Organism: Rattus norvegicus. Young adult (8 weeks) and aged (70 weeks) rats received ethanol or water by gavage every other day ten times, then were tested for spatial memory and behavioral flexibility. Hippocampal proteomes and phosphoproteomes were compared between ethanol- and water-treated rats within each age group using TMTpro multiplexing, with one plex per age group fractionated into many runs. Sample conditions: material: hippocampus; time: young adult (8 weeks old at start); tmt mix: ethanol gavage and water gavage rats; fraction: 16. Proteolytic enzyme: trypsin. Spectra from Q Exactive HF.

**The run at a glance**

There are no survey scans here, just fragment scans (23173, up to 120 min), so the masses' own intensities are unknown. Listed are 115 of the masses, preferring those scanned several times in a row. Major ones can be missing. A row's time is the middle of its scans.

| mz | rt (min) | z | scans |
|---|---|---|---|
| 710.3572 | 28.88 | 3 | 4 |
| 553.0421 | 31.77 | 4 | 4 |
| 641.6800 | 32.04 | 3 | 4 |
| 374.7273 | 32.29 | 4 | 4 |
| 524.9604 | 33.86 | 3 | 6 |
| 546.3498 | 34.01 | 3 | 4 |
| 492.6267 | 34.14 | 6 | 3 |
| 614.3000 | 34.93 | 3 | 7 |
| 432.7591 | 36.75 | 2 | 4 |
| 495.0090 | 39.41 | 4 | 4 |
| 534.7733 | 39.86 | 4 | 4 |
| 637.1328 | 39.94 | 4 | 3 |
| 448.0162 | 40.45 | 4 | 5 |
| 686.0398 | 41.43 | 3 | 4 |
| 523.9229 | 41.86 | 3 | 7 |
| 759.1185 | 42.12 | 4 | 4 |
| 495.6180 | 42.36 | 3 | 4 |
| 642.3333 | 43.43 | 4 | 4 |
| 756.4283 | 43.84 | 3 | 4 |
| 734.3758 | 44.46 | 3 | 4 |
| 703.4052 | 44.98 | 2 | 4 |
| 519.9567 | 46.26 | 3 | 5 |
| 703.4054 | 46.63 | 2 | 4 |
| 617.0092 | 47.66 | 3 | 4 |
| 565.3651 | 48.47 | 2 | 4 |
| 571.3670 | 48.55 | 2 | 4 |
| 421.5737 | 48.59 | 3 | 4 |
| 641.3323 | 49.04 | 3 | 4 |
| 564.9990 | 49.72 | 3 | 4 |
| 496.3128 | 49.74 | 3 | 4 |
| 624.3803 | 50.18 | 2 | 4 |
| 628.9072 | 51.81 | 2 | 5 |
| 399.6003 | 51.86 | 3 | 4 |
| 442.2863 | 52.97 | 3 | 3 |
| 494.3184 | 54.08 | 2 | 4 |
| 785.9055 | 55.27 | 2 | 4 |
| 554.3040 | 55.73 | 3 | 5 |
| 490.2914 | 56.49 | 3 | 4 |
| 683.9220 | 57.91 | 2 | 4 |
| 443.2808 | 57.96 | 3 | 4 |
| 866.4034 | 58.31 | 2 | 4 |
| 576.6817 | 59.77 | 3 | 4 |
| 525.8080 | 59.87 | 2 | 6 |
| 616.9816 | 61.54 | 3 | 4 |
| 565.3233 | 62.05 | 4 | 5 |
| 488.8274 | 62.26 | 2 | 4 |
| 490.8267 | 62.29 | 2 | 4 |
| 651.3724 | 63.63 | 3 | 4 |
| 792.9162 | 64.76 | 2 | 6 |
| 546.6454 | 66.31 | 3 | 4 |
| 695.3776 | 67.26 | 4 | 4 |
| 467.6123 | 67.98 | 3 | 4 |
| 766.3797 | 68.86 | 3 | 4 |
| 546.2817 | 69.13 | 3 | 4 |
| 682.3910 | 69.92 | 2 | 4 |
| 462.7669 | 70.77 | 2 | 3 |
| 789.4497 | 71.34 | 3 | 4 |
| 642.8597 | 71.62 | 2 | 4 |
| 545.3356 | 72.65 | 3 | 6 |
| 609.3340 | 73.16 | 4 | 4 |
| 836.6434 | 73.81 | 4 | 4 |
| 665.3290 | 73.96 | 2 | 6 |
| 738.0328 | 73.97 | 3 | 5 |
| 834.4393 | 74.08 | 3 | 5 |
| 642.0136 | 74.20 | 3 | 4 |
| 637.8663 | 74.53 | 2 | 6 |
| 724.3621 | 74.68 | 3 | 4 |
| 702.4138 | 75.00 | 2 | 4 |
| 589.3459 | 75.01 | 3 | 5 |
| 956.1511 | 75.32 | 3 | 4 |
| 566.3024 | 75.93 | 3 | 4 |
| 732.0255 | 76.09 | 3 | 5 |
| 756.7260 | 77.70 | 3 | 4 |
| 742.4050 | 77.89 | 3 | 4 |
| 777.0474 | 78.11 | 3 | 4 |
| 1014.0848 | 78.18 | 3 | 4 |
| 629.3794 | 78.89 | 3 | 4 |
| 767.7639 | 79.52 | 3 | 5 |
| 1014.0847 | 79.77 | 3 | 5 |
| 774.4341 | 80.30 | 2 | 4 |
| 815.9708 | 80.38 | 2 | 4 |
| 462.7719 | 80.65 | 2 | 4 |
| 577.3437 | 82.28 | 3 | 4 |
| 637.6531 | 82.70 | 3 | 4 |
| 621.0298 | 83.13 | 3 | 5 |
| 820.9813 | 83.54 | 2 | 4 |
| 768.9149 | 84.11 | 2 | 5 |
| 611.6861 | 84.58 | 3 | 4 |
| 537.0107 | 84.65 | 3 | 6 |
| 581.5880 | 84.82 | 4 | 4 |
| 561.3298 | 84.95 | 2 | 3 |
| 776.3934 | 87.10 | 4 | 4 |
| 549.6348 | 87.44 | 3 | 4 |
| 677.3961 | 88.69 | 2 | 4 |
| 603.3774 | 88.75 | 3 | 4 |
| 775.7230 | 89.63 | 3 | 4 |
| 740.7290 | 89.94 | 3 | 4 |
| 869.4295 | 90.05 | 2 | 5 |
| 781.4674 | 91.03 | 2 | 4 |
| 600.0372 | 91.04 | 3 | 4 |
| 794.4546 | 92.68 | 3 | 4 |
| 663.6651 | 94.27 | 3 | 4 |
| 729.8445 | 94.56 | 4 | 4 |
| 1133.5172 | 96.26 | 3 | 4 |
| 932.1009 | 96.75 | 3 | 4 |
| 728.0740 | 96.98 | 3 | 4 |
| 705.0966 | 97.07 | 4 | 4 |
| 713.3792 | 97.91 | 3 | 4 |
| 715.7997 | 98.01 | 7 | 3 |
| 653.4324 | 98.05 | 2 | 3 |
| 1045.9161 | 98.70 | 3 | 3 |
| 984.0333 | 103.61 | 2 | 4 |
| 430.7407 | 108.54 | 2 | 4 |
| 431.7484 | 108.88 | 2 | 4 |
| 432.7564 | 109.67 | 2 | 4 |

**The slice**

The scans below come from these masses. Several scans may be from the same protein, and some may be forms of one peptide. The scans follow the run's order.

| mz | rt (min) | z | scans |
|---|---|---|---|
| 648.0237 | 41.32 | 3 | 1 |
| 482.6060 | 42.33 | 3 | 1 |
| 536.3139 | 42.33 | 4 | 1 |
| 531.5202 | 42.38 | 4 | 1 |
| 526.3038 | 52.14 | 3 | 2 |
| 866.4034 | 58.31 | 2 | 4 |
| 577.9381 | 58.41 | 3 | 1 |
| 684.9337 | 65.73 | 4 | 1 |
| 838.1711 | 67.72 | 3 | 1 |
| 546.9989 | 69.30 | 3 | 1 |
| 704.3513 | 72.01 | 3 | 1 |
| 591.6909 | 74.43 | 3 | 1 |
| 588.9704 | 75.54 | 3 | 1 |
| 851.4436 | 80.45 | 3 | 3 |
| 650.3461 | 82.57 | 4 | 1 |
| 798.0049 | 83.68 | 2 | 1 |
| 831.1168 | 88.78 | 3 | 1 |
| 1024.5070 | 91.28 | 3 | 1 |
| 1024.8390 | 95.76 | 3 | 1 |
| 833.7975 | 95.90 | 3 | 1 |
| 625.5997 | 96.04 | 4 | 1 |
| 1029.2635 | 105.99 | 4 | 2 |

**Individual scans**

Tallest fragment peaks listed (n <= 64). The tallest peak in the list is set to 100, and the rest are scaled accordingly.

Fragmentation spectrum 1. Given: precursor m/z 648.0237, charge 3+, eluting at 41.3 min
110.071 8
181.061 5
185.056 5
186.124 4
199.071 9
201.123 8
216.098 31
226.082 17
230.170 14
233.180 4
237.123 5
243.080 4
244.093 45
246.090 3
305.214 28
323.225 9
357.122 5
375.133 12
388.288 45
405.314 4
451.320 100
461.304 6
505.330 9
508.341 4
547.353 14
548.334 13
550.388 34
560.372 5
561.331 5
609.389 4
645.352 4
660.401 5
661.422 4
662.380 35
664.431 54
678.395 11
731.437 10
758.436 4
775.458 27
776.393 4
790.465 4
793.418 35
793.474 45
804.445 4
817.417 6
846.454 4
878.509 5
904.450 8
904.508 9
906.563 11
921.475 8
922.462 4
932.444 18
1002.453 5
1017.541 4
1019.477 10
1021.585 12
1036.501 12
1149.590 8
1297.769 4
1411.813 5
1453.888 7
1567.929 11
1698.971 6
Putative peptide: NEMNK[TMTpro]DLENVK[TMTpro]
ID confidence: very high
Source protein: Apolipoprotein A-I (Apoa1, P04639)
Peak identities: a2+ 216.10, b2-H2O+ 226.08, b2+ 244.09, MN internal 246.09, intact tag 305.21, b3-H2O+ 357.12, b3+ 375.13, y1+ 451.32, NK[TMTpro] internal 547.35, K[TMTpro]D internal 548.33, y2+ 550.39, K[TMTpro]DL internal 661.42, NK[TMTpro]D internal 662.38, y3+ 664.43, MNK[TMTpro] internal 678.40, y4-H2O+ 775.46, K[TMTpro]DLE internal 790.47, MNK[TMTpro]D internal 793.42, y4+ 793.47, b5-NH3+ 904.45, y5+ 906.56, b5+ 921.48, b6-NH3+ 1019.48, y6+ 1021.59, b6+ 1036.50, b7+ 1149.59, y7+ 1453.89, y8+ 1567.93, y9+ 1698.97

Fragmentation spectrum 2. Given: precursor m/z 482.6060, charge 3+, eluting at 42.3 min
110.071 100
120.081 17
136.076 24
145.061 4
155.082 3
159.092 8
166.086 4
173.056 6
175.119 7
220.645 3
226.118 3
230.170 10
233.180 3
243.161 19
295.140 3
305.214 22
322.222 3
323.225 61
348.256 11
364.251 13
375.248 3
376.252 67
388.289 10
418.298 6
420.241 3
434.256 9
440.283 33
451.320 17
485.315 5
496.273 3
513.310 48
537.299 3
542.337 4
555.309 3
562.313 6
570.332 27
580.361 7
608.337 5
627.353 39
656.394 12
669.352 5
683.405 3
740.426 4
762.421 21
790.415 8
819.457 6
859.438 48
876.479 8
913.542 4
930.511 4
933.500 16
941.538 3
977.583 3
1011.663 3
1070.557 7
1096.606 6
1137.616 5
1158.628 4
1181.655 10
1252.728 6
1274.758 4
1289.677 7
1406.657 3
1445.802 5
Putative peptide: no confident match

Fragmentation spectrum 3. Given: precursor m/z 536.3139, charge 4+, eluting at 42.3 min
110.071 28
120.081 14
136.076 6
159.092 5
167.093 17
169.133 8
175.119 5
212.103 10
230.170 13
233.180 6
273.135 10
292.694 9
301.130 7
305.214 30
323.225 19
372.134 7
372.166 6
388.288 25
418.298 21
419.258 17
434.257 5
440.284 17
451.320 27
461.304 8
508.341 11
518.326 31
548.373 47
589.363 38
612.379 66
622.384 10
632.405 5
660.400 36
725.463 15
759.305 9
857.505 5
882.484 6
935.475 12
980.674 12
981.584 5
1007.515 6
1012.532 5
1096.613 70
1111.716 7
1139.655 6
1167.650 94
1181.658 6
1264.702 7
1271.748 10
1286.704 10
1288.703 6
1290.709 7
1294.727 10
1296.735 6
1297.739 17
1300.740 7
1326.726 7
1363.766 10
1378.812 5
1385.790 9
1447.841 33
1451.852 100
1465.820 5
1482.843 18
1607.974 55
Putative peptide: [TMTpro]-NVAAPNC[Carbamidomethyl]MK[TMTpro]PK[TMTpro]
ID confidence: very high
Source protein: RING-type E3 ubiquitin transferase (Pja1, A0A8I6AEG5)
Peak identities: intact tag 305.21, PNC[Carbamidomethyl] internal 372.13, b1+ 419.26, y1+ 451.32, b2+ 518.33, y2+ 548.37, b3+ 589.36, a4+ 632.41, b4+ 660.40, PNC[Carbamidomethyl]MK[TMTpro] internal 935.48, y3+ 980.67, y4+ 1111.72, y5+ 1271.75, y6+ 1385.79, y7-NH3+ 1465.82, y7+ 1482.84

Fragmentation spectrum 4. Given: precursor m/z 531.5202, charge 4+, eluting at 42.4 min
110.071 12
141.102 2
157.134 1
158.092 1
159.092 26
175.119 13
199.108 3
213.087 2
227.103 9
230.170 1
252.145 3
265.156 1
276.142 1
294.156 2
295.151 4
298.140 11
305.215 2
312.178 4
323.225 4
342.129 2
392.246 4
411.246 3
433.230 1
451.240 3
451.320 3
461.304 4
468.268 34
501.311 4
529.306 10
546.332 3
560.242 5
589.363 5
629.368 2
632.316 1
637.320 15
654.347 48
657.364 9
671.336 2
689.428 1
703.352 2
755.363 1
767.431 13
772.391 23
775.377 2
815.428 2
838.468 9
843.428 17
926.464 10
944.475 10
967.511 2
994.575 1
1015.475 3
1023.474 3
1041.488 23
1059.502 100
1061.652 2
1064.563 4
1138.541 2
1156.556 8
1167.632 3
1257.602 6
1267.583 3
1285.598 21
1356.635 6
Putative peptide: [TMTpro]-SHQDATDPEALWGVHR
ID confidence: very high
Source protein: Inverted formin 2 (Inf2, A0ABK0LVR6)
Peak identities: imm. H 110.07, y1-NH3+ 158.09, imm. W 159.09, y1+ 175.12, PE-CO internal 199.11, DP internal 213.09, PE internal 227.10, b2++ 265.16, GVH internal 294.16, y2-NH3+ 295.15, PEA internal 298.14, intact tag 305.22, y2+ 312.18, DPE internal 342.13, b1+ 392.25, y3+ 411.25, y4-NH3+ 451.24, y4+ 468.27, a2+ 501.31, b2+ 529.31, a3+ 629.37, y11-NH3++ 632.32, y5-NH3+ 637.32, y5+ 654.35, b3+ 657.36, b4-NH3+ 755.36, y6+ 767.43, b4+ 772.39, a5+ 815.43, y7+ 838.47, b5+ 843.43, b6-H2O+ 926.46, b6+ 944.48, y8+ 967.51, b7-H2O+ 1041.49, b7+ 1059.50, y9+ 1064.56, b8-H2O+ 1138.54, b8+ 1156.56, a9+ 1257.60, b9-H2O+ 1267.58, b9+ 1285.60, b10+ 1356.64

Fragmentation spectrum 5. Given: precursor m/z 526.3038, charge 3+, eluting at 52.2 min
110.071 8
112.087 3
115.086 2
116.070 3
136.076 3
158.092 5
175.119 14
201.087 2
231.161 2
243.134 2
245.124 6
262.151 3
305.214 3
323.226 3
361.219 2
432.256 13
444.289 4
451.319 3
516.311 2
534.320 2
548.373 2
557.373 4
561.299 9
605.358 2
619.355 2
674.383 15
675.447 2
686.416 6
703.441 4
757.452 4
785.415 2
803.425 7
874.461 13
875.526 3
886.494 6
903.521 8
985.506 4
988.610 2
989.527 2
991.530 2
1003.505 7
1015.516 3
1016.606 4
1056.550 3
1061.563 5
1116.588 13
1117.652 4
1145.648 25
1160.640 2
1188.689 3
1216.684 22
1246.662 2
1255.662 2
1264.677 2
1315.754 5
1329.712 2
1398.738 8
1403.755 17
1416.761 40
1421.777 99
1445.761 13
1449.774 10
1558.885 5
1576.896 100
Putative peptide: [TMTpro]-RLEAELEAVSR
ID confidence: very high
Source protein: CAP-Gly domain-containing linker protein 2 (Clip2, O55156)
Peak identities: imm. R-NH3 112.09, y1-NH3+ 158.09, y1+ 175.12, b1++ 231.16, y2-NH3+ 245.12, y2+ 262.15, intact tag 305.21, y3+ 361.22, y4+ 432.26, b2-NH3+ 557.37, y5+ 561.30, y6+ 674.38, a3+ 675.45, b3-NH3+ 686.42, b3+ 703.44, b4-NH3+ 757.45, y7-H2O+ 785.42, y7+ 803.43, y8+ 874.46, a5+ 875.53, b5-NH3+ 886.49, b5+ 903.52, a6+ 988.61, y9+ 1003.51, b6+ 1016.61, y10+ 1116.59, a7+ 1117.65, b7+ 1145.65, a8+ 1188.69, b8+ 1216.68, b9+ 1315.75, precursor+ 1576.90

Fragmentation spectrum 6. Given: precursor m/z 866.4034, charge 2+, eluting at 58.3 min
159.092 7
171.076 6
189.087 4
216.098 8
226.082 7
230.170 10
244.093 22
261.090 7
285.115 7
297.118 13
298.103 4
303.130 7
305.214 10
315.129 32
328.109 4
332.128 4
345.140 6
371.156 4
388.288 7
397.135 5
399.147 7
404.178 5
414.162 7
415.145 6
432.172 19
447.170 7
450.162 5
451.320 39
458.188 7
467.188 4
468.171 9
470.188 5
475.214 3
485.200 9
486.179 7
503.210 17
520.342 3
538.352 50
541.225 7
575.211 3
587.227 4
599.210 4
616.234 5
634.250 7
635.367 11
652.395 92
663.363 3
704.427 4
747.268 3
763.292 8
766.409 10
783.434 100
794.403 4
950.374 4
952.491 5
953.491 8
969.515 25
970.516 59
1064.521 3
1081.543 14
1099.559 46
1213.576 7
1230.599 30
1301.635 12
Putative peptide: STNEAMEWMNSK[TMTpro]
ID confidence: very high
Source protein: Heat shock 70 kDa protein 4 (Hspa4, O88600)
Peak identities: imm. W 159.09, b2-H2O+ 171.08, b2+ 189.09, TN internal 216.10, NE-H2O internal 226.08, NE internal 244.09, ME internal 261.09, NEA-H2O internal 297.12, b3+ 303.13, intact tag 305.21, NEA internal 315.13, EAM internal 332.13, TNE internal 345.14, a4+ 404.18, b4-H2O+ 414.16, b4-NH3+ 415.15, b4+ 432.17, MEW internal 447.17, y1+ 451.32, a5+ 475.21, b5-H2O+ 485.20, b5-NH3+ 486.18, b5+ 503.21, y2-H2O+ 520.34, y2+ 538.35, b6-H2O+ 616.23, b6+ 634.25, y3-NH3+ 635.37, y3+ 652.40, b7+ 763.29, y4-NH3+ 766.41, y4+ 783.43, y5-NH3+ 952.49, y5+ 969.52

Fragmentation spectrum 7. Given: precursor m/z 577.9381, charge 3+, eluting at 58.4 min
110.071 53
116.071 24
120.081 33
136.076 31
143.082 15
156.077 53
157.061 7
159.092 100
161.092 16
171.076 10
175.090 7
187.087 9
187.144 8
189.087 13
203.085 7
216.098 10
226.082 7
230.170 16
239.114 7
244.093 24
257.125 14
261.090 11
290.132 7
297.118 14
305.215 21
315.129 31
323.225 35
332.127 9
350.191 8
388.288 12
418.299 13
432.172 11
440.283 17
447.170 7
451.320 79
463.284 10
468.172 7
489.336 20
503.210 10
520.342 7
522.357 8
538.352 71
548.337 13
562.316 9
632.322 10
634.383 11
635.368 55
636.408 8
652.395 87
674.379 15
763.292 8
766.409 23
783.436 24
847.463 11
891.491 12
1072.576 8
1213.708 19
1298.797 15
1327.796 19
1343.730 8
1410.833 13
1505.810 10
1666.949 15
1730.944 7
The same neutral mass as scan 6, in a different charge state and at about the same time. The peaks in common include scan 6's b2+, b4+, b5+, b7+, y1+, y2+, y3+ and y4+.
Putative peptide: STNEAMEWMNSK[TMTpro]
ID confidence: very high
Source protein: Heat shock 70 kDa protein 4 (Hspa4, O88600)
Peak identities: imm. W 159.09, a2+ 161.09, b2-H2O+ 171.08, AM-CO internal 175.09, b2+ 189.09, AM internal 203.09, TN internal 216.10, NE-H2O internal 226.08, NE internal 244.09, ME internal 261.09, NEA-H2O internal 297.12, intact tag 305.22, NEA internal 315.13, EAM internal 332.13, b4+ 432.17, MEW internal 447.17, y1+ 451.32, b5+ 503.21, y2-H2O+ 520.34, y2+ 538.35, y3-H2O+ 634.38, y3-NH3+ 635.37, y3+ 652.40, b7+ 763.29, y4-NH3+ 766.41, y4+ 783.44

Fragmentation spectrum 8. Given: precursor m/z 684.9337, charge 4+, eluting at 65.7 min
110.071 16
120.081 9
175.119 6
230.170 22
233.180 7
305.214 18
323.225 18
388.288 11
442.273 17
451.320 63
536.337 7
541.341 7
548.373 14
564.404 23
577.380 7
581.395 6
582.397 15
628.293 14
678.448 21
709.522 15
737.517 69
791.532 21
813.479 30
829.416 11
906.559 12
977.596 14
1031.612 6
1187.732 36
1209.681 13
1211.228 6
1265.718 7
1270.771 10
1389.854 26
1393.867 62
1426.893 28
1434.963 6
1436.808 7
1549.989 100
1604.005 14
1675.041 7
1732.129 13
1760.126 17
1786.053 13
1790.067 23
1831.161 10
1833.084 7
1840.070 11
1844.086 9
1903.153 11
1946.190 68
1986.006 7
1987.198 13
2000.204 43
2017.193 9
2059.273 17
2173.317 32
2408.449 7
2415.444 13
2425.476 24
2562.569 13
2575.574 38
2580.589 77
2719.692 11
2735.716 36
Putative peptide: [TMTpro]-K[TMTpro]PPAK[TMTpro]DPLADLNIK[TMTpro]
ID confidence: very high
Source protein: Clathrin coat assembly protein AP180 (Snap91, Q05140)
Peak identities: intact tag 305.21, y1+ 451.32, y2+ 564.40, y3+ 678.45, a1+ 709.52, b1+ 737.52, y4+ 791.53, PPAK[TMTpro]D internal 813.48, y5+ 906.56, y6+ 977.60, y8+ 1187.73, b5+ 1434.96, b6+ 1549.99, a8+ 1732.13, b8+ 1760.13, b9+ 1831.16, y12+ 1903.15, b10+ 1946.19, y13+ 2000.20, b11+ 2059.27, b12+ 2173.32

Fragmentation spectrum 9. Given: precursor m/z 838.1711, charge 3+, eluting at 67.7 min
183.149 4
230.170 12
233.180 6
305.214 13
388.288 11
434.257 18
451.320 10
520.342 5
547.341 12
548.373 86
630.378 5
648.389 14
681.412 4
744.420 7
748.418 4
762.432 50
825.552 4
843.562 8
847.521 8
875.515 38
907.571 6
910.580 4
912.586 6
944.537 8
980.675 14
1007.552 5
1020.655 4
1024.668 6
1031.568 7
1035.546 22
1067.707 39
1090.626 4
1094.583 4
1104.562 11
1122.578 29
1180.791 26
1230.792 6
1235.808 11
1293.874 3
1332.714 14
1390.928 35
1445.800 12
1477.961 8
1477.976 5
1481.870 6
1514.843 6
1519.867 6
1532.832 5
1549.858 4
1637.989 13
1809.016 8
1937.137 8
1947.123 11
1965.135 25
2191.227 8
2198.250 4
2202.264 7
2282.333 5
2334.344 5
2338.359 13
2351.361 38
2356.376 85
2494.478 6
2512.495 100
Putative peptide: [TMTpro]-ELTNIC[Carbamidomethyl]SPIISK[TMTpro]PK[TMTpro]
ID confidence: very high
Source protein: Heat shock 70 kDa protein 4 (Hspa4, O88600)
Peak identities: intact tag 305.21, b1+ 434.26, y1+ 451.32, SK[TMTpro] internal 520.34, b2+ 547.34, y2+ 548.37, b3-H2O+ 630.38, b3+ 648.39, b4-H2O+ 744.42, b4+ 762.43, PIISK[TMTpro] internal 843.56, a5+ 847.52, b5+ 875.52, y3+ 980.68, a6+ 1007.55, b6+ 1035.55, y4+ 1067.71, a7+ 1094.58, b7-H2O+ 1104.56, b7+ 1122.58, y5+ 1180.79, y6+ 1293.87, b9+ 1332.71, y7+ 1390.93, b10+ 1445.80, y8+ 1477.96, b11+ 1532.83, y9+ 1637.99, a12+ 1937.14, b12-H2O+ 1947.12, b12+ 1965.14, precursor+ 2512.50

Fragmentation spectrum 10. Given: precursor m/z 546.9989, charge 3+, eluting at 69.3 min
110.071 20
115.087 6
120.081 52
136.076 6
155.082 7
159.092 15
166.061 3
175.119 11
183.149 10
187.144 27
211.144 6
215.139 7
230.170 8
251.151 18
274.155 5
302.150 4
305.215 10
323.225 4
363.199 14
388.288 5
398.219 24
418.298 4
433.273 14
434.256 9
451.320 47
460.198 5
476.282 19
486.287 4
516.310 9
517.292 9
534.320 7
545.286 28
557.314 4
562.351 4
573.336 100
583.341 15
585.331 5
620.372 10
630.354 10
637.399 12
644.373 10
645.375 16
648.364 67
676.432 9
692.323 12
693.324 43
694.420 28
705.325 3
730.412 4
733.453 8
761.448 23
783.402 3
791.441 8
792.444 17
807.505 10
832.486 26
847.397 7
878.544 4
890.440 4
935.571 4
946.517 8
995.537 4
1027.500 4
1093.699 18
Putative peptide: [TMTpro]-QTNIALGWK[TMTpro]
ID confidence: very high
Source protein: tRNA methyltransferase 10 homolog C (Trmt10c, Q5U2R4)
Peak identities: imm. W 159.09, intact tag 305.22, b1+ 433.27, y1+ 451.32, b2-H2O+ 516.31, b2-NH3+ 517.29, b2+ 534.32, a3+ 620.37, b3-H2O+ 630.35, y2+ 637.40, b3+ 648.36, y3+ 694.42, a4+ 733.45, b4+ 761.45, y4+ 807.51, b5+ 832.49, y5+ 878.54

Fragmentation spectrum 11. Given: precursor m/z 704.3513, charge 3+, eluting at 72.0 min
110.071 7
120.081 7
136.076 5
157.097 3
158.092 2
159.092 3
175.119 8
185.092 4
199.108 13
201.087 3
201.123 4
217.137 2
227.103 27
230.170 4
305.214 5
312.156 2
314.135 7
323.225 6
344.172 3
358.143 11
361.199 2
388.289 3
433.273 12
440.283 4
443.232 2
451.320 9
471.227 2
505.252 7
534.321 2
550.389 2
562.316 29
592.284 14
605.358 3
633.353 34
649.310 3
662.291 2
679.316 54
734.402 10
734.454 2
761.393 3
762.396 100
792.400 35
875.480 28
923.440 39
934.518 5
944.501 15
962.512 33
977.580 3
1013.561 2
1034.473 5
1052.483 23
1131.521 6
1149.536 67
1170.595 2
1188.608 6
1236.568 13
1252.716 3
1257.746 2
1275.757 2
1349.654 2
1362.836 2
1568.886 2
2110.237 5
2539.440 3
Putative peptide: [TMTpro]-QEAELSPEMISSGSWR
ID confidence: very high
Source protein: Phenylalanine--tRNA ligase alpha subunit (Farsa, Q505J8)
Peak identities: SP-CO internal 157.10, y1-NH3+ 158.09, imm. W 159.09, y1+ 175.12, SP internal 185.09, PE-CO internal 199.11, EA internal 201.09, LS internal 201.12, PE internal 227.10, intact tag 305.21, SPE internal 314.14, y2-NH3+ 344.17, PEM internal 358.14, y2+ 361.20, b1+ 433.27, PEMI internal 471.23, y4+ 505.25, a2+ 534.32, b2+ 562.32, y5+ 592.28, a3+ 605.36, b3+ 633.35, y6-NH3+ 662.29, y6+ 679.32, a4+ 734.40, b4+ 762.40, y7+ 792.40, b5+ 875.48, y8+ 923.44, a6+ 934.52, b6-H2O+ 944.50, b6+ 962.51, y9-H2O+ 1034.47, y9+ 1052.48, y10-H2O+ 1131.52, y10+ 1149.54, b8-H2O+ 1170.60, b8+ 1188.61, y11+ 1236.57, y12+ 1349.65

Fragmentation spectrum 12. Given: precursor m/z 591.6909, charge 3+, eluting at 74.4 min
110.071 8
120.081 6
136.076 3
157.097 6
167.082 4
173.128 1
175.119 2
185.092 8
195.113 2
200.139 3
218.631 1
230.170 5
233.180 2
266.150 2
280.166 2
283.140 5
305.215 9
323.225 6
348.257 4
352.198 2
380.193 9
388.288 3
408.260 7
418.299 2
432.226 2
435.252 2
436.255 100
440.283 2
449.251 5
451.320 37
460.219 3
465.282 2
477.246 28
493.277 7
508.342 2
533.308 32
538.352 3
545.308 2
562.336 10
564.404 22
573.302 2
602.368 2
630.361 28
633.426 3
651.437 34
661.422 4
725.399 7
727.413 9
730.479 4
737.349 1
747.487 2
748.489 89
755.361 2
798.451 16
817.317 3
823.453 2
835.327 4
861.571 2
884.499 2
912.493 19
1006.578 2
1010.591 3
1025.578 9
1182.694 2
Putative peptide: [TMTpro]-MPPPANLPSLK[TMTpro]
ID confidence: very high
Source protein: Protein PRRC2A (Prrc2a, Q6MG48)
Peak identities: PS-CO internal 157.10, PS-H2O internal 167.08, PS internal 185.09, PP internal 195.11, PPA internal 266.15, PAN internal 283.14, intact tag 305.22, PPAN internal 380.19, a1+ 408.26, b1+ 436.26, y1+ 451.32, PPPAN internal 477.25, PPANL internal 493.28, b2+ 533.31, y2+ 564.40, a3+ 602.37, b3+ 630.36, y3-H2O+ 633.43, y3+ 651.44, b4+ 727.41, y4-H2O+ 730.48, y4+ 748.49, b5+ 798.45, y5+ 861.57, a6+ 884.50, b6+ 912.49, b7+ 1025.58

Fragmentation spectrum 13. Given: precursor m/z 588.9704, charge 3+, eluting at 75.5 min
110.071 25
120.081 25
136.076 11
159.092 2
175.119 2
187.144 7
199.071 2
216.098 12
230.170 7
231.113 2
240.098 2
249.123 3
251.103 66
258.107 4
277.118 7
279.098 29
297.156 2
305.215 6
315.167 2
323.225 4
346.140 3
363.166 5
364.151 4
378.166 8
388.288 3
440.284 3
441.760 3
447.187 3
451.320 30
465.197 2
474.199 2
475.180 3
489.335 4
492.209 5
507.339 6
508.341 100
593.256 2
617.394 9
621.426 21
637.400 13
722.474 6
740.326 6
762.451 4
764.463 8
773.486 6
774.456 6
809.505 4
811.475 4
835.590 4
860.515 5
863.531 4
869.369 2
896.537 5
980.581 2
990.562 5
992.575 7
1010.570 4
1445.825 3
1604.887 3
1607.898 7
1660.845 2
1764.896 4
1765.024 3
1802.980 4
Putative peptide: DYVSQFESSTLGK[TMTpro]
ID confidence: very high
Source protein: Apolipoprotein A-I (Apoa1, P04639)
Peak identities: imm. F 120.08, imm. Y 136.08, SQ internal 216.10, FE-CO internal 249.12, a2+ 251.10, FE internal 277.12, b2+ 279.10, VSQ-H2O internal 297.16, intact tag 305.22, VSQ internal 315.17, FES-H2O internal 346.14, SQF internal 363.17, FES internal 364.15, b3+ 378.17, b4-H2O+ 447.19, y1+ 451.32, b4+ 465.20, SQFE internal 492.21, y2+ 508.34, b5+ 593.26, y3+ 621.43, y4+ 722.47, b6+ 740.33, y5+ 809.51, b7+ 869.37, y6+ 896.54, precursor+ 1764.90

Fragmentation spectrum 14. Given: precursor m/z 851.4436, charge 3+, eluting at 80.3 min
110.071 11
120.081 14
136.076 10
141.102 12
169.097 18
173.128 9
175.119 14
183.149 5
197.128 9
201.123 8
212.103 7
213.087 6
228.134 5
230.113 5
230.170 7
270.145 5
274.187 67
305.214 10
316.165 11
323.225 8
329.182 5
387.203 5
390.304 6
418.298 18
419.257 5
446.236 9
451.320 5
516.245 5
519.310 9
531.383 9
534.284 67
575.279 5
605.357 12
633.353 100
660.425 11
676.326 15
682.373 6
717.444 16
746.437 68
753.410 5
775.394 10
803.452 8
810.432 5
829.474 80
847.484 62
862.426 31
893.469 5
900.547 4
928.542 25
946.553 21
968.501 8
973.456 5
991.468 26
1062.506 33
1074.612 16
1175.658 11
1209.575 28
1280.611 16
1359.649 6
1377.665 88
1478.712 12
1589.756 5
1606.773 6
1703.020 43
Putative peptide: [TMTpro]-NDVITVQTPAFAESVTEGDVR
ID confidence: very high
Source protein: Dihydrolipoyllysine-residue succinyltransferase component of 2-oxoglutarate dehydrogenase complex, mitochondrial (Dlst, Q01205)
Peak identities: imm. F 120.08, PA-CO internal 141.10, PA internal 169.10, TV-CO internal 173.13, y1+ 175.12, TV internal 201.12, QT-H2O internal 212.10, VQ internal 228.13, QT internal 230.11, TPA internal 270.15, y2+ 274.19, intact tag 305.21, PAF internal 316.17, TVQ internal 329.18, PAFA internal 387.20, b1+ 419.26, y4+ 446.24, PAFAE internal 516.25, b2+ 534.28, y5+ 575.28, a3+ 605.36, b3+ 633.35, y6+ 676.33, b4+ 746.44, y7+ 775.39, b5-H2O+ 829.47, b5+ 847.48, y8+ 862.43, b6-H2O+ 928.54, b6+ 946.55, y9-H2O+ 973.46, y9+ 991.47, y10+ 1062.51, b7+ 1074.61, b8+ 1175.66, y11+ 1209.58, y12+ 1280.61, y13-H2O+ 1359.65, y13+ 1377.67, y14+ 1478.71, y15-NH3+ 1589.76, y15+ 1606.77

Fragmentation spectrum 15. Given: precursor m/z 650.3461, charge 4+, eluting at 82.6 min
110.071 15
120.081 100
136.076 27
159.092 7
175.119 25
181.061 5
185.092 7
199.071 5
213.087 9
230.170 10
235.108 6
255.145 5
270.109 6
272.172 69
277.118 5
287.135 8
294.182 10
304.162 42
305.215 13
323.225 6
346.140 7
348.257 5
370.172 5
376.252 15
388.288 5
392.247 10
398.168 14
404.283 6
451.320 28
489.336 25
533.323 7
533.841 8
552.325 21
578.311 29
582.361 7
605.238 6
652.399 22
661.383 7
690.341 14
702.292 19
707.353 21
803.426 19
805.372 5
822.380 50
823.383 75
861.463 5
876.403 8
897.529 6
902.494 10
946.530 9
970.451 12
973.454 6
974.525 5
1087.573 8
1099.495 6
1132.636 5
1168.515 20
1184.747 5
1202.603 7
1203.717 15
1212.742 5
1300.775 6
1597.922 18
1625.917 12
Putative peptide: [TMTpro]-ALYPGALGRPPPMPPMNFDPR
ID confidence: high
Source protein: Protein PRRC2A (Prrc2a, Q6MG48)
Peak identities: imm. F 120.08, imm. Y 136.08, y1+ 175.12, y2-NH3+ 255.15, y2+ 272.17, intact tag 305.22, a1+ 348.26, y3-NH3+ 370.17, b1+ 376.25, b2+ 489.34, PGALGR internal 552.33, PMNFD internal 605.24, b3+ 652.40, PPMNFD internal 702.29, y7+ 876.40, y8+ 973.45, b9+ 1203.72, b10+ 1300.78, a13+ 1597.92, b13+ 1625.92

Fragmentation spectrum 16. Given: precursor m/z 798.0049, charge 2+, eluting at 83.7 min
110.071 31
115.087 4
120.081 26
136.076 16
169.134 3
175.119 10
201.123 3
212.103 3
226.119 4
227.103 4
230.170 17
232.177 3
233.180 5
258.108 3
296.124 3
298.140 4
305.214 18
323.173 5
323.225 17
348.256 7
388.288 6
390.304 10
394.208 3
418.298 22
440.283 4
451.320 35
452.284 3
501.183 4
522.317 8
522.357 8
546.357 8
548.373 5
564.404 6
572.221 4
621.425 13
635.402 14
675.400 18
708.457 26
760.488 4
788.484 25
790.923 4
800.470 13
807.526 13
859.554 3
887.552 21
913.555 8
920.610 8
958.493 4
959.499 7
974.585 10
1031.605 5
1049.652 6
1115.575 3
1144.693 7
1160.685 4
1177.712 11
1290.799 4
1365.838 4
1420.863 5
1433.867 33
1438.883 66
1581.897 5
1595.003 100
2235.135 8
Putative peptide: [TMTpro]-IQELVSGLK[TMTpro]
ID confidence: very high
Source protein: Serine protease inhibitor A3M (Serpina3m, Q63556)
Peak identities: intact tag 305.21, a1+ 390.30, b1+ 418.30, y1+ 451.32, b2+ 546.36, y2+ 564.40, y3+ 621.43, b3+ 675.40, y4+ 708.46, a4+ 760.49, b4+ 788.48, y5+ 807.53, a5+ 859.55, b5+ 887.55, y6+ 920.61, b6+ 974.59, b7+ 1031.61, y7+ 1049.65, b8+ 1144.69, y8-NH3+ 1160.69, y8+ 1177.71, precursor+ 1595.00

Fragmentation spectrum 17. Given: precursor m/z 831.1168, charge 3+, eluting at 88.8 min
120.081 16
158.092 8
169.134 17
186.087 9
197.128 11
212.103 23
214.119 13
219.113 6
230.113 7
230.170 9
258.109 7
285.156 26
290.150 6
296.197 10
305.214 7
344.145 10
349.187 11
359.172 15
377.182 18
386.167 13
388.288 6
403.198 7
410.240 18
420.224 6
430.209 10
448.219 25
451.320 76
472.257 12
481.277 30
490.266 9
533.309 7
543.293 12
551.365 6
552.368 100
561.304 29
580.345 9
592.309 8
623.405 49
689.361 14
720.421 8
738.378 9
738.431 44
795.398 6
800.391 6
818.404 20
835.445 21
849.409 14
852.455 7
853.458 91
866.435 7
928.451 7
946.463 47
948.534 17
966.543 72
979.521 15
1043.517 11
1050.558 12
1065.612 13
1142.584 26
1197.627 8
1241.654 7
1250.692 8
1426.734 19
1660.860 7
Putative peptide: ASAFALQEQPVVNAVIDDATK[TMTpro]
ID confidence: very high
Source protein: Dihydrolipoyllysine-residue succinyltransferase component of 2-oxoglutarate dehydrogenase complex, mitochondrial (Dlst, Q01205)
Peak identities: imm. F 120.08, NA-CO internal 158.09, PV-CO internal 169.13, NA internal 186.09, PV internal 197.13, b3-H2O+ 212.10, VN internal 214.12, AF internal 219.11, b3+ 230.11, QE internal 258.11, VNA internal 285.16, AFA internal 290.15, PVV internal 296.20, intact tag 305.21, IDD internal 344.15, a4+ 349.19, b4-H2O+ 359.17, b4+ 377.18, QEQ internal 386.17, PVVN internal 410.24, a5+ 420.22, b5-H2O+ 430.21, b5+ 448.22, y1+ 451.32, PVVNA internal 481.28, y7++ 533.31, b6-H2O+ 543.29, y2+ 552.37, b6+ 561.30, PVVNAV internal 580.35, y3+ 623.41, b7+ 689.36, y4-H2O+ 720.42, y4+ 738.43, b8-H2O+ 800.39, b8+ 818.40, y5-H2O+ 835.45, y5+ 853.46, b9-H2O+ 928.45, b9+ 946.46, y6-H2O+ 948.53, y6+ 966.54, b10+ 1043.52, y7+ 1065.61, b11+ 1142.58, b12+ 1241.65, y9+ 1250.69, b14+ 1426.73

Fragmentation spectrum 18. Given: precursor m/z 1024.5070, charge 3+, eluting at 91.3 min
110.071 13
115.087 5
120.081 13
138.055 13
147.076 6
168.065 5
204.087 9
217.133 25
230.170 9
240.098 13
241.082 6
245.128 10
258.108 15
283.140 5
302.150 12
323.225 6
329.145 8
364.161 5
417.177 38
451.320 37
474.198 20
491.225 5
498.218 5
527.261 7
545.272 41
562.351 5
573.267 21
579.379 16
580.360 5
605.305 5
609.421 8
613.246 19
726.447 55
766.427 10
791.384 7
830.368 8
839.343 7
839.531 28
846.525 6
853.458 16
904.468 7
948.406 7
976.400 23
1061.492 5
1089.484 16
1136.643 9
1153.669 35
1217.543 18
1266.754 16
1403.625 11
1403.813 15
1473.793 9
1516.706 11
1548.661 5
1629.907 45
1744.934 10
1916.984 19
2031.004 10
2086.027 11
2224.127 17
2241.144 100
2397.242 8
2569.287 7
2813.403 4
Putative peptide: EQPFGDGVPLDGDDPEHIQWIFQK[TMTpro]
ID confidence: very high
Source protein: NEDD8-activating enzyme E1 catalytic subunit (Uba3, Q99MI7)
Peak identities: imm. H 110.07, imm. F 120.08, b2-H2O+ 240.10, b2-NH3+ 241.08, b2+ 258.11, PFG internal 302.15, GDGV internal 329.15, PEH internal 364.16, PFGD internal 417.18, y1+ 451.32, PFGDG internal 474.20, PLDGD internal 498.22, y2-NH3+ 562.35, PFGDGV internal 573.27, y2+ 579.38, PEHIQ internal 605.31, PLDGDD internal 613.25, y3+ 726.45, PEHIQW internal 791.38, b8+ 830.37, y4+ 839.53, y6-NH3+ 1136.64, y6+ 1153.67, y7+ 1266.75, y8+ 1403.81, y10+ 1629.91, y11+ 1744.93, y13+ 1916.98, y16-H2O+ 2224.13

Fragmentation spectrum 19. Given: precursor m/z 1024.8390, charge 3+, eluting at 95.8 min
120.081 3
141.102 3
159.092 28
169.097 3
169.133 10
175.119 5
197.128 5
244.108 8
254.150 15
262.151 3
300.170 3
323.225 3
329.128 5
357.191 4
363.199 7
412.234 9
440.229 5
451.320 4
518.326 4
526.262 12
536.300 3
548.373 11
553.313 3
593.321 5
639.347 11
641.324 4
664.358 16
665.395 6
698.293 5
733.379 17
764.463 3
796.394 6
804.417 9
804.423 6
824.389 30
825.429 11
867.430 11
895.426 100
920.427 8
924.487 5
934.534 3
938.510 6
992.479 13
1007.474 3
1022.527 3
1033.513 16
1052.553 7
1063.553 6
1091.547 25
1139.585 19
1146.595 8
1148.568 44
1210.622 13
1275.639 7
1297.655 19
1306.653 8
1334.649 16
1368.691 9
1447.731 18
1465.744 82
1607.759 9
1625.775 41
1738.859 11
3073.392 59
Putative peptide: [TMTpro]-GSSGAC[Carbamidomethyl]APVGWLC[Carbamidomethyl]PASASNLWLYTSR
ID confidence: very high
Source protein: Cadherin EGF LAG seven-pass G-type receptor 2 (Celsr2, A6HV01)
Peak identities: AP-CO internal 141.10, imm. W 159.09, AP internal 169.10, PV-CO internal 169.13, y1+ 175.12, PV internal 197.13, GW internal 244.11, PVG internal 254.15, y2+ 262.15, WL internal 300.17, C[Carbamidomethyl]AP internal 329.13, GWL internal 357.19, y3+ 363.20, PVGW internal 440.23, y4+ 526.26, b3+ 536.30, PVGWL internal 553.31, b4+ 593.32, y5+ 639.35, b5+ 664.36, y13++ 733.38, a6+ 796.39, b6+ 824.39, y6+ 825.43, a7+ 867.43, b7+ 895.43, y7+ 938.51, b8+ 992.48, y8+ 1052.55, a9+ 1063.55, b9+ 1091.55, y9+ 1139.59, b10+ 1148.57, y10+ 1210.62, y11+ 1297.66, a11+ 1306.65, b11+ 1334.65, y12+ 1368.69, b12+ 1447.73, y13+ 1465.74, b13+ 1607.76, y14+ 1625.78, y15+ 1738.86

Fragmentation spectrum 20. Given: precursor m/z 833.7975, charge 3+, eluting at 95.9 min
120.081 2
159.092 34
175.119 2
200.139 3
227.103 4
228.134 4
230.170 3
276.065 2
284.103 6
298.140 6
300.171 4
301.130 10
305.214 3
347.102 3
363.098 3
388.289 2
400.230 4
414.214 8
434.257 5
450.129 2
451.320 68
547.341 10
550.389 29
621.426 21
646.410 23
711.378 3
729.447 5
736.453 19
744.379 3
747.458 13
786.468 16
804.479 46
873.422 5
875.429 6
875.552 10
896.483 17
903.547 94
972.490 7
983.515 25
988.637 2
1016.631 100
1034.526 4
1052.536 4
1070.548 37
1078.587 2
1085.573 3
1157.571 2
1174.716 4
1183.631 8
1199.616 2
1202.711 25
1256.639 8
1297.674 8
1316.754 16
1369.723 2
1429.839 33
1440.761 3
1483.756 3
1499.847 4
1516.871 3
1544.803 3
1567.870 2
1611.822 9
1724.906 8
Putative peptide: [TMTpro]-ELVTGVLWNLSSC[Carbamidomethyl]DAVK[TMTpro]
ID confidence: very high
Source protein: Plakophilin 4 (Pkp4, F1M2K6)
Peak identities: imm. W 159.09, NL-CO internal 200.14, NL internal 228.13, C[Carbamidomethyl]D internal 276.07, LW internal 300.17, WN internal 301.13, intact tag 305.21, C[Carbamidomethyl]DA internal 347.10, SC[Carbamidomethyl]D internal 363.10, LWN internal 414.21, b1+ 434.26, SSC[Carbamidomethyl]D internal 450.13, y1+ 451.32, b2+ 547.34, y2+ 550.39, y3+ 621.43, b3+ 646.41, b4-H2O+ 729.45, y4+ 736.45, b4+ 747.46, b5-H2O+ 786.47, b5+ 804.48, a6+ 875.55, y5+ 896.48, b6+ 903.55, y6+ 983.52, a7+ 988.64, b7+ 1016.63, y7-H2O+ 1052.54, y7+ 1070.55, a8+ 1174.72, y8+ 1183.63, b8+ 1202.71, y9+ 1297.67, b9+ 1316.75, b10+ 1429.84, y10+ 1483.76, b11-NH3+ 1499.85, b11+ 1516.87

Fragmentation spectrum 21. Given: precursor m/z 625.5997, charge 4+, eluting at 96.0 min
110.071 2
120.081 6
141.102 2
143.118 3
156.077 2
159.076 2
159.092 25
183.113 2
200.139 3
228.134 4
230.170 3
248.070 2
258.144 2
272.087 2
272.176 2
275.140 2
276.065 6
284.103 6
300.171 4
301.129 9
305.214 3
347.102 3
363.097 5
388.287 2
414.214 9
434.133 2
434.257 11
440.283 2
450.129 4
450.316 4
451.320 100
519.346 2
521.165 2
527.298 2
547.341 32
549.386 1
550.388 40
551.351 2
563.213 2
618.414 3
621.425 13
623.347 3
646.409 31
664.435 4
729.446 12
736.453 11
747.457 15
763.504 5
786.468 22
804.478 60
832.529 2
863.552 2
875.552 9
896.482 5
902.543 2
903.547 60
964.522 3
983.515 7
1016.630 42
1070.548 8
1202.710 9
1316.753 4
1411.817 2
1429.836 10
The same neutral mass as scan 20, at another charge and at about the same time. Shared peaks include scan 20's b10+, y1+, y2+, y3+, y4+, y5+, y6+ and y7+.
Putative peptide: [TMTpro]-ELVTGVLWNLSSC[Carbamidomethyl]DAVK[TMTpro]
ID confidence: very high
Source protein: Plakophilin 4 (Pkp4, F1M2K6)
Peak identities: TG internal 159.08, imm. W 159.09, NL-CO internal 200.14, NL internal 228.13, SC[Carbamidomethyl] internal 248.07, VTG internal 258.14, LW-CO internal 272.18, C[Carbamidomethyl]D internal 276.07, LW internal 300.17, WN internal 301.13, intact tag 305.21, C[Carbamidomethyl]DA internal 347.10, SC[Carbamidomethyl]D internal 363.10, LWN internal 414.21, SC[Carbamidomethyl]DA internal 434.13, b1+ 434.26, SSC[Carbamidomethyl]D internal 450.13, y1+ 451.32, a2+ 519.35, LWNL internal 527.30, b2+ 547.34, y2+ 550.39, a3+ 618.41, y3+ 621.43, b3+ 646.41, b4-H2O+ 729.45, y4+ 736.45, b4+ 747.46, b5-H2O+ 786.47, b5+ 804.48, a6+ 875.55, y5+ 896.48, b6+ 903.55, y6+ 983.52, b7+ 1016.63, y7+ 1070.55, b8+ 1202.71, b9+ 1316.75, b10-H2O+ 1411.82, b10+ 1429.84

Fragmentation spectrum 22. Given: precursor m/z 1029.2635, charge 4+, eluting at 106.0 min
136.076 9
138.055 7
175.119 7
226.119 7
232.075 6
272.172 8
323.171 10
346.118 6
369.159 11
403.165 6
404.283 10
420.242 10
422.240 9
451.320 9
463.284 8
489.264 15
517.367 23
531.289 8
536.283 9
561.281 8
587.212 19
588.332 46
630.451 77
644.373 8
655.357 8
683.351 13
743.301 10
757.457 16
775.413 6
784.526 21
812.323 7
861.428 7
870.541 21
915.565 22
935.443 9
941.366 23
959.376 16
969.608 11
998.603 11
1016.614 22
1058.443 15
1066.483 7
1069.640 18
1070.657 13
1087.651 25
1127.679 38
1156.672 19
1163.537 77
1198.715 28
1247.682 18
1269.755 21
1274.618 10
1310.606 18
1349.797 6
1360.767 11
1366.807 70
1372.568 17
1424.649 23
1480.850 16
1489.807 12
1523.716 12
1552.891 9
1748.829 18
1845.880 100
Putative peptide: [TMTpro]-VILPGMTAC[Carbamidomethyl]IEC[Carbamidomethyl]TLELYPPQVNFPMC[Carbamidomethyl]TIASMPR
ID confidence: very high
Source protein: NEDD8-activating enzyme E1 catalytic subunit (Uba3, Q99MI7)
Peak identities: imm. Y 136.08, y1+ 175.12, PQ internal 226.12, AC[Carbamidomethyl] internal 232.08, y2+ 272.17, PPQ internal 323.17, C[Carbamidomethyl]IE internal 403.17, b1+ 404.28, PPQV internal 422.24, b2+ 517.37, PPQVN internal 536.28, y5+ 561.28, b3+ 630.45, PPQVNF internal 683.35, y7+ 775.41, b5+ 784.53, b6+ 915.57, y8+ 935.44, b7-H2O+ 998.60, b7+ 1016.61, y9+ 1066.48, b8-H2O+ 1069.64, b8+ 1087.65, y10+ 1163.54, b9+ 1247.68, y11+ 1310.61, b10+ 1360.77, y12+ 1424.65, b11+ 1489.81, y13+ 1523.72, y15+ 1748.83, y16+ 1845.88

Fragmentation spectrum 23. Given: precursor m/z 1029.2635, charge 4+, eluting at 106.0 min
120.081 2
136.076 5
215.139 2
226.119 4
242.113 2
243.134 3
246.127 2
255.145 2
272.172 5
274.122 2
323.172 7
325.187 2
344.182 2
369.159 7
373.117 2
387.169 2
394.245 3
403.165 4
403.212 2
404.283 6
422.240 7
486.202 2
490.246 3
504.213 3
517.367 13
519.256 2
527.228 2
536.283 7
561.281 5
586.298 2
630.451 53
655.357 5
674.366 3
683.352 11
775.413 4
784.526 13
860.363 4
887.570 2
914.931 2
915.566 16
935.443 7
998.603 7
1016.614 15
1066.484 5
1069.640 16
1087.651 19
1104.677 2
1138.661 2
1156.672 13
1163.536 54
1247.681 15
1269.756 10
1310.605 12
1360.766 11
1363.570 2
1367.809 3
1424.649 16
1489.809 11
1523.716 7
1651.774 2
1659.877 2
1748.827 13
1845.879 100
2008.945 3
Same precursor as scan 22 and at about the same time. The peaks in common include that scan's y8+, y9+, y10+, y11+, y12+, y13+, y15+ and y16+.
Putative peptide: [TMTpro]-VILPGMTAC[Carbamidomethyl]IEC[Carbamidomethyl]TLELYPPQVNFPMC[Carbamidomethyl]TIASMPR
ID confidence: very high
Source protein: NEDD8-activating enzyme E1 catalytic subunit (Uba3, Q99MI7)
Peak identities: imm. F 120.08, imm. Y 136.08, TL internal 215.14, PQ internal 226.12, IE internal 243.13, C[Carbamidomethyl]I-CO internal 246.13, y2-NH3+ 255.15, y2+ 272.17, C[Carbamidomethyl]I internal 274.12, PPQ internal 323.17, PQV internal 325.19, TLE internal 344.18, PGMT internal 387.17, C[Carbamidomethyl]IE internal 403.17, y3+ 403.21, b1+ 404.28, PPQV internal 422.24, y4+ 490.25, IEC[Carbamidomethyl]T internal 504.21, b2+ 517.37, PPQVN internal 536.28, y5+ 561.28, PQVNF internal 586.30, b3+ 630.45, y6+ 674.37, PPQVNF internal 683.35, y7+ 775.41, b5+ 784.53, a6+ 887.57, y16-NH3++ 914.93, b6+ 915.57, y8+ 935.44, b7-H2O+ 998.60, b7+ 1016.61, y9+ 1066.48, b8-H2O+ 1069.64, b8+ 1087.65, y10+ 1163.54, b9+ 1247.68, y11+ 1310.61, b10+ 1360.77, y12+ 1424.65, b11+ 1489.81, y13+ 1523.72, y14+ 1651.77, y15+ 1748.83, y16+ 1845.88, y17+ 2008.95

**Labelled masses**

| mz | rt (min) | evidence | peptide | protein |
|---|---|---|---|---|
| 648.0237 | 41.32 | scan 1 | NEMNK[TMTpro]DLENVK[TMTpro] | Apoa1 |
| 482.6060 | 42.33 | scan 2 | unknown | - |
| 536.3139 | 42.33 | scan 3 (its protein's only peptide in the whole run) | [TMTpro]-NVAAPNC[Carbamidomethyl]MK[TMTpro]PK[TMTpro] | Pja1 (rests on one peptide) |
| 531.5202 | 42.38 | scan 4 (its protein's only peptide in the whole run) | [TMTpro]-SHQDATDPEALWGVHR | Inf2 (rests on one peptide) |
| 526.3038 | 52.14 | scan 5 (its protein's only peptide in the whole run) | [TMTpro]-RLEAELEAVSR | Clip2 (rests on one peptide) |
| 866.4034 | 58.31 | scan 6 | STNEAMEWMNSK[TMTpro] | Hspa4 |
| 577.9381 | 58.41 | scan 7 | STNEAMEWMNSK[TMTpro] | Hspa4 |
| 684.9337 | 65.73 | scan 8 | [TMTpro]-K[TMTpro]PPAK[TMTpro]DPLADLNIK[TMTpro] | Snap91 |
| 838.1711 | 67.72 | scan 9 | [TMTpro]-ELTNIC[Carbamidomethyl]SPIISK[TMTpro]PK[TMTpro] | Hspa4 |
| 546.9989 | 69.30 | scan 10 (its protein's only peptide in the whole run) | [TMTpro]-QTNIALGWK[TMTpro] | Trmt10c (rests on one peptide) |
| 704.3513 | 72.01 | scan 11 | [TMTpro]-QEAELSPEMISSGSWR | Farsa |
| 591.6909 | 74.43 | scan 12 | [TMTpro]-MPPPANLPSLK[TMTpro] | Prrc2a |
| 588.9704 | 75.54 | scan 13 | DYVSQFESSTLGK[TMTpro] | Apoa1 |
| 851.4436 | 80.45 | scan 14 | [TMTpro]-NDVITVQTPAFAESVTEGDVR | Dlst |
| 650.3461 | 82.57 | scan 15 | [TMTpro]-ALYPGALGRPPPMPPMNFDPR | Prrc2a |
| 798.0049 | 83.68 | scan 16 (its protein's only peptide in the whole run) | [TMTpro]-IQELVSGLK[TMTpro] | Serpina3m (rests on one peptide) |
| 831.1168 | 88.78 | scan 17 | ASAFALQEQPVVNAVIDDATK[TMTpro] | Dlst |
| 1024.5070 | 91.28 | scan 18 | EQPFGDGVPLDGDDPEHIQWIFQK[TMTpro] | Uba3 |
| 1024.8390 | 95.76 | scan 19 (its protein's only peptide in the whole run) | [TMTpro]-GSSGAC[Carbamidomethyl]APVGWLC[Carbamidomethyl]PASASNLWLYTSR | Celsr2 (rests on one peptide) |
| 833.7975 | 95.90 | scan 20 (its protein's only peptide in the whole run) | [TMTpro]-ELVTGVLWNLSSC[Carbamidomethyl]DAVK[TMTpro] | Pkp4 (rests on one peptide) |
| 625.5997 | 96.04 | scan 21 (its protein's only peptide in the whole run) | [TMTpro]-ELVTGVLWNLSSC[Carbamidomethyl]DAVK[TMTpro] | Pkp4 (rests on one peptide) |
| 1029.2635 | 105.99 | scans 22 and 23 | [TMTpro]-VILPGMTAC[Carbamidomethyl]IEC[Carbamidomethyl]TLELYPPQVNFPMC[Carbamidomethyl]TIASMPR | Uba3 |

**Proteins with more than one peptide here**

- Scans 1 and 13: 2 peptides of Apolipoprotein A-I (Apoa1, P04639). These scans cover residues 51-63 and 107-117 of its 259 residues.
- Scans 6, 7 and 9: 2 peptides of Heat shock 70 kDa protein 4 (Hspa4, O88600). These scans cover residues 737-748 and 774-787 of its 840 residues.
- Scans 12 and 15: 2 peptides of Protein PRRC2A (Prrc2a, Q6MG48). These scans cover residues 56-66 and 703-723 of its 2161 residues.
- Scans 14 and 17: 2 peptides of Dihydrolipoyllysine-residue succinyltransferase component of 2-oxoglutarate dehydrogenase complex, mitochondrial (Dlst, Q01205). These scans cover residues 69-89 and 288-308 of its 454 residues.
- Scans 18, 22 and 23: 2 peptides of NEDD8-activating enzyme E1 catalytic subunit (Uba3, Q99MI7). These scans cover residues 212-244 and 261-284 of its 462 residues.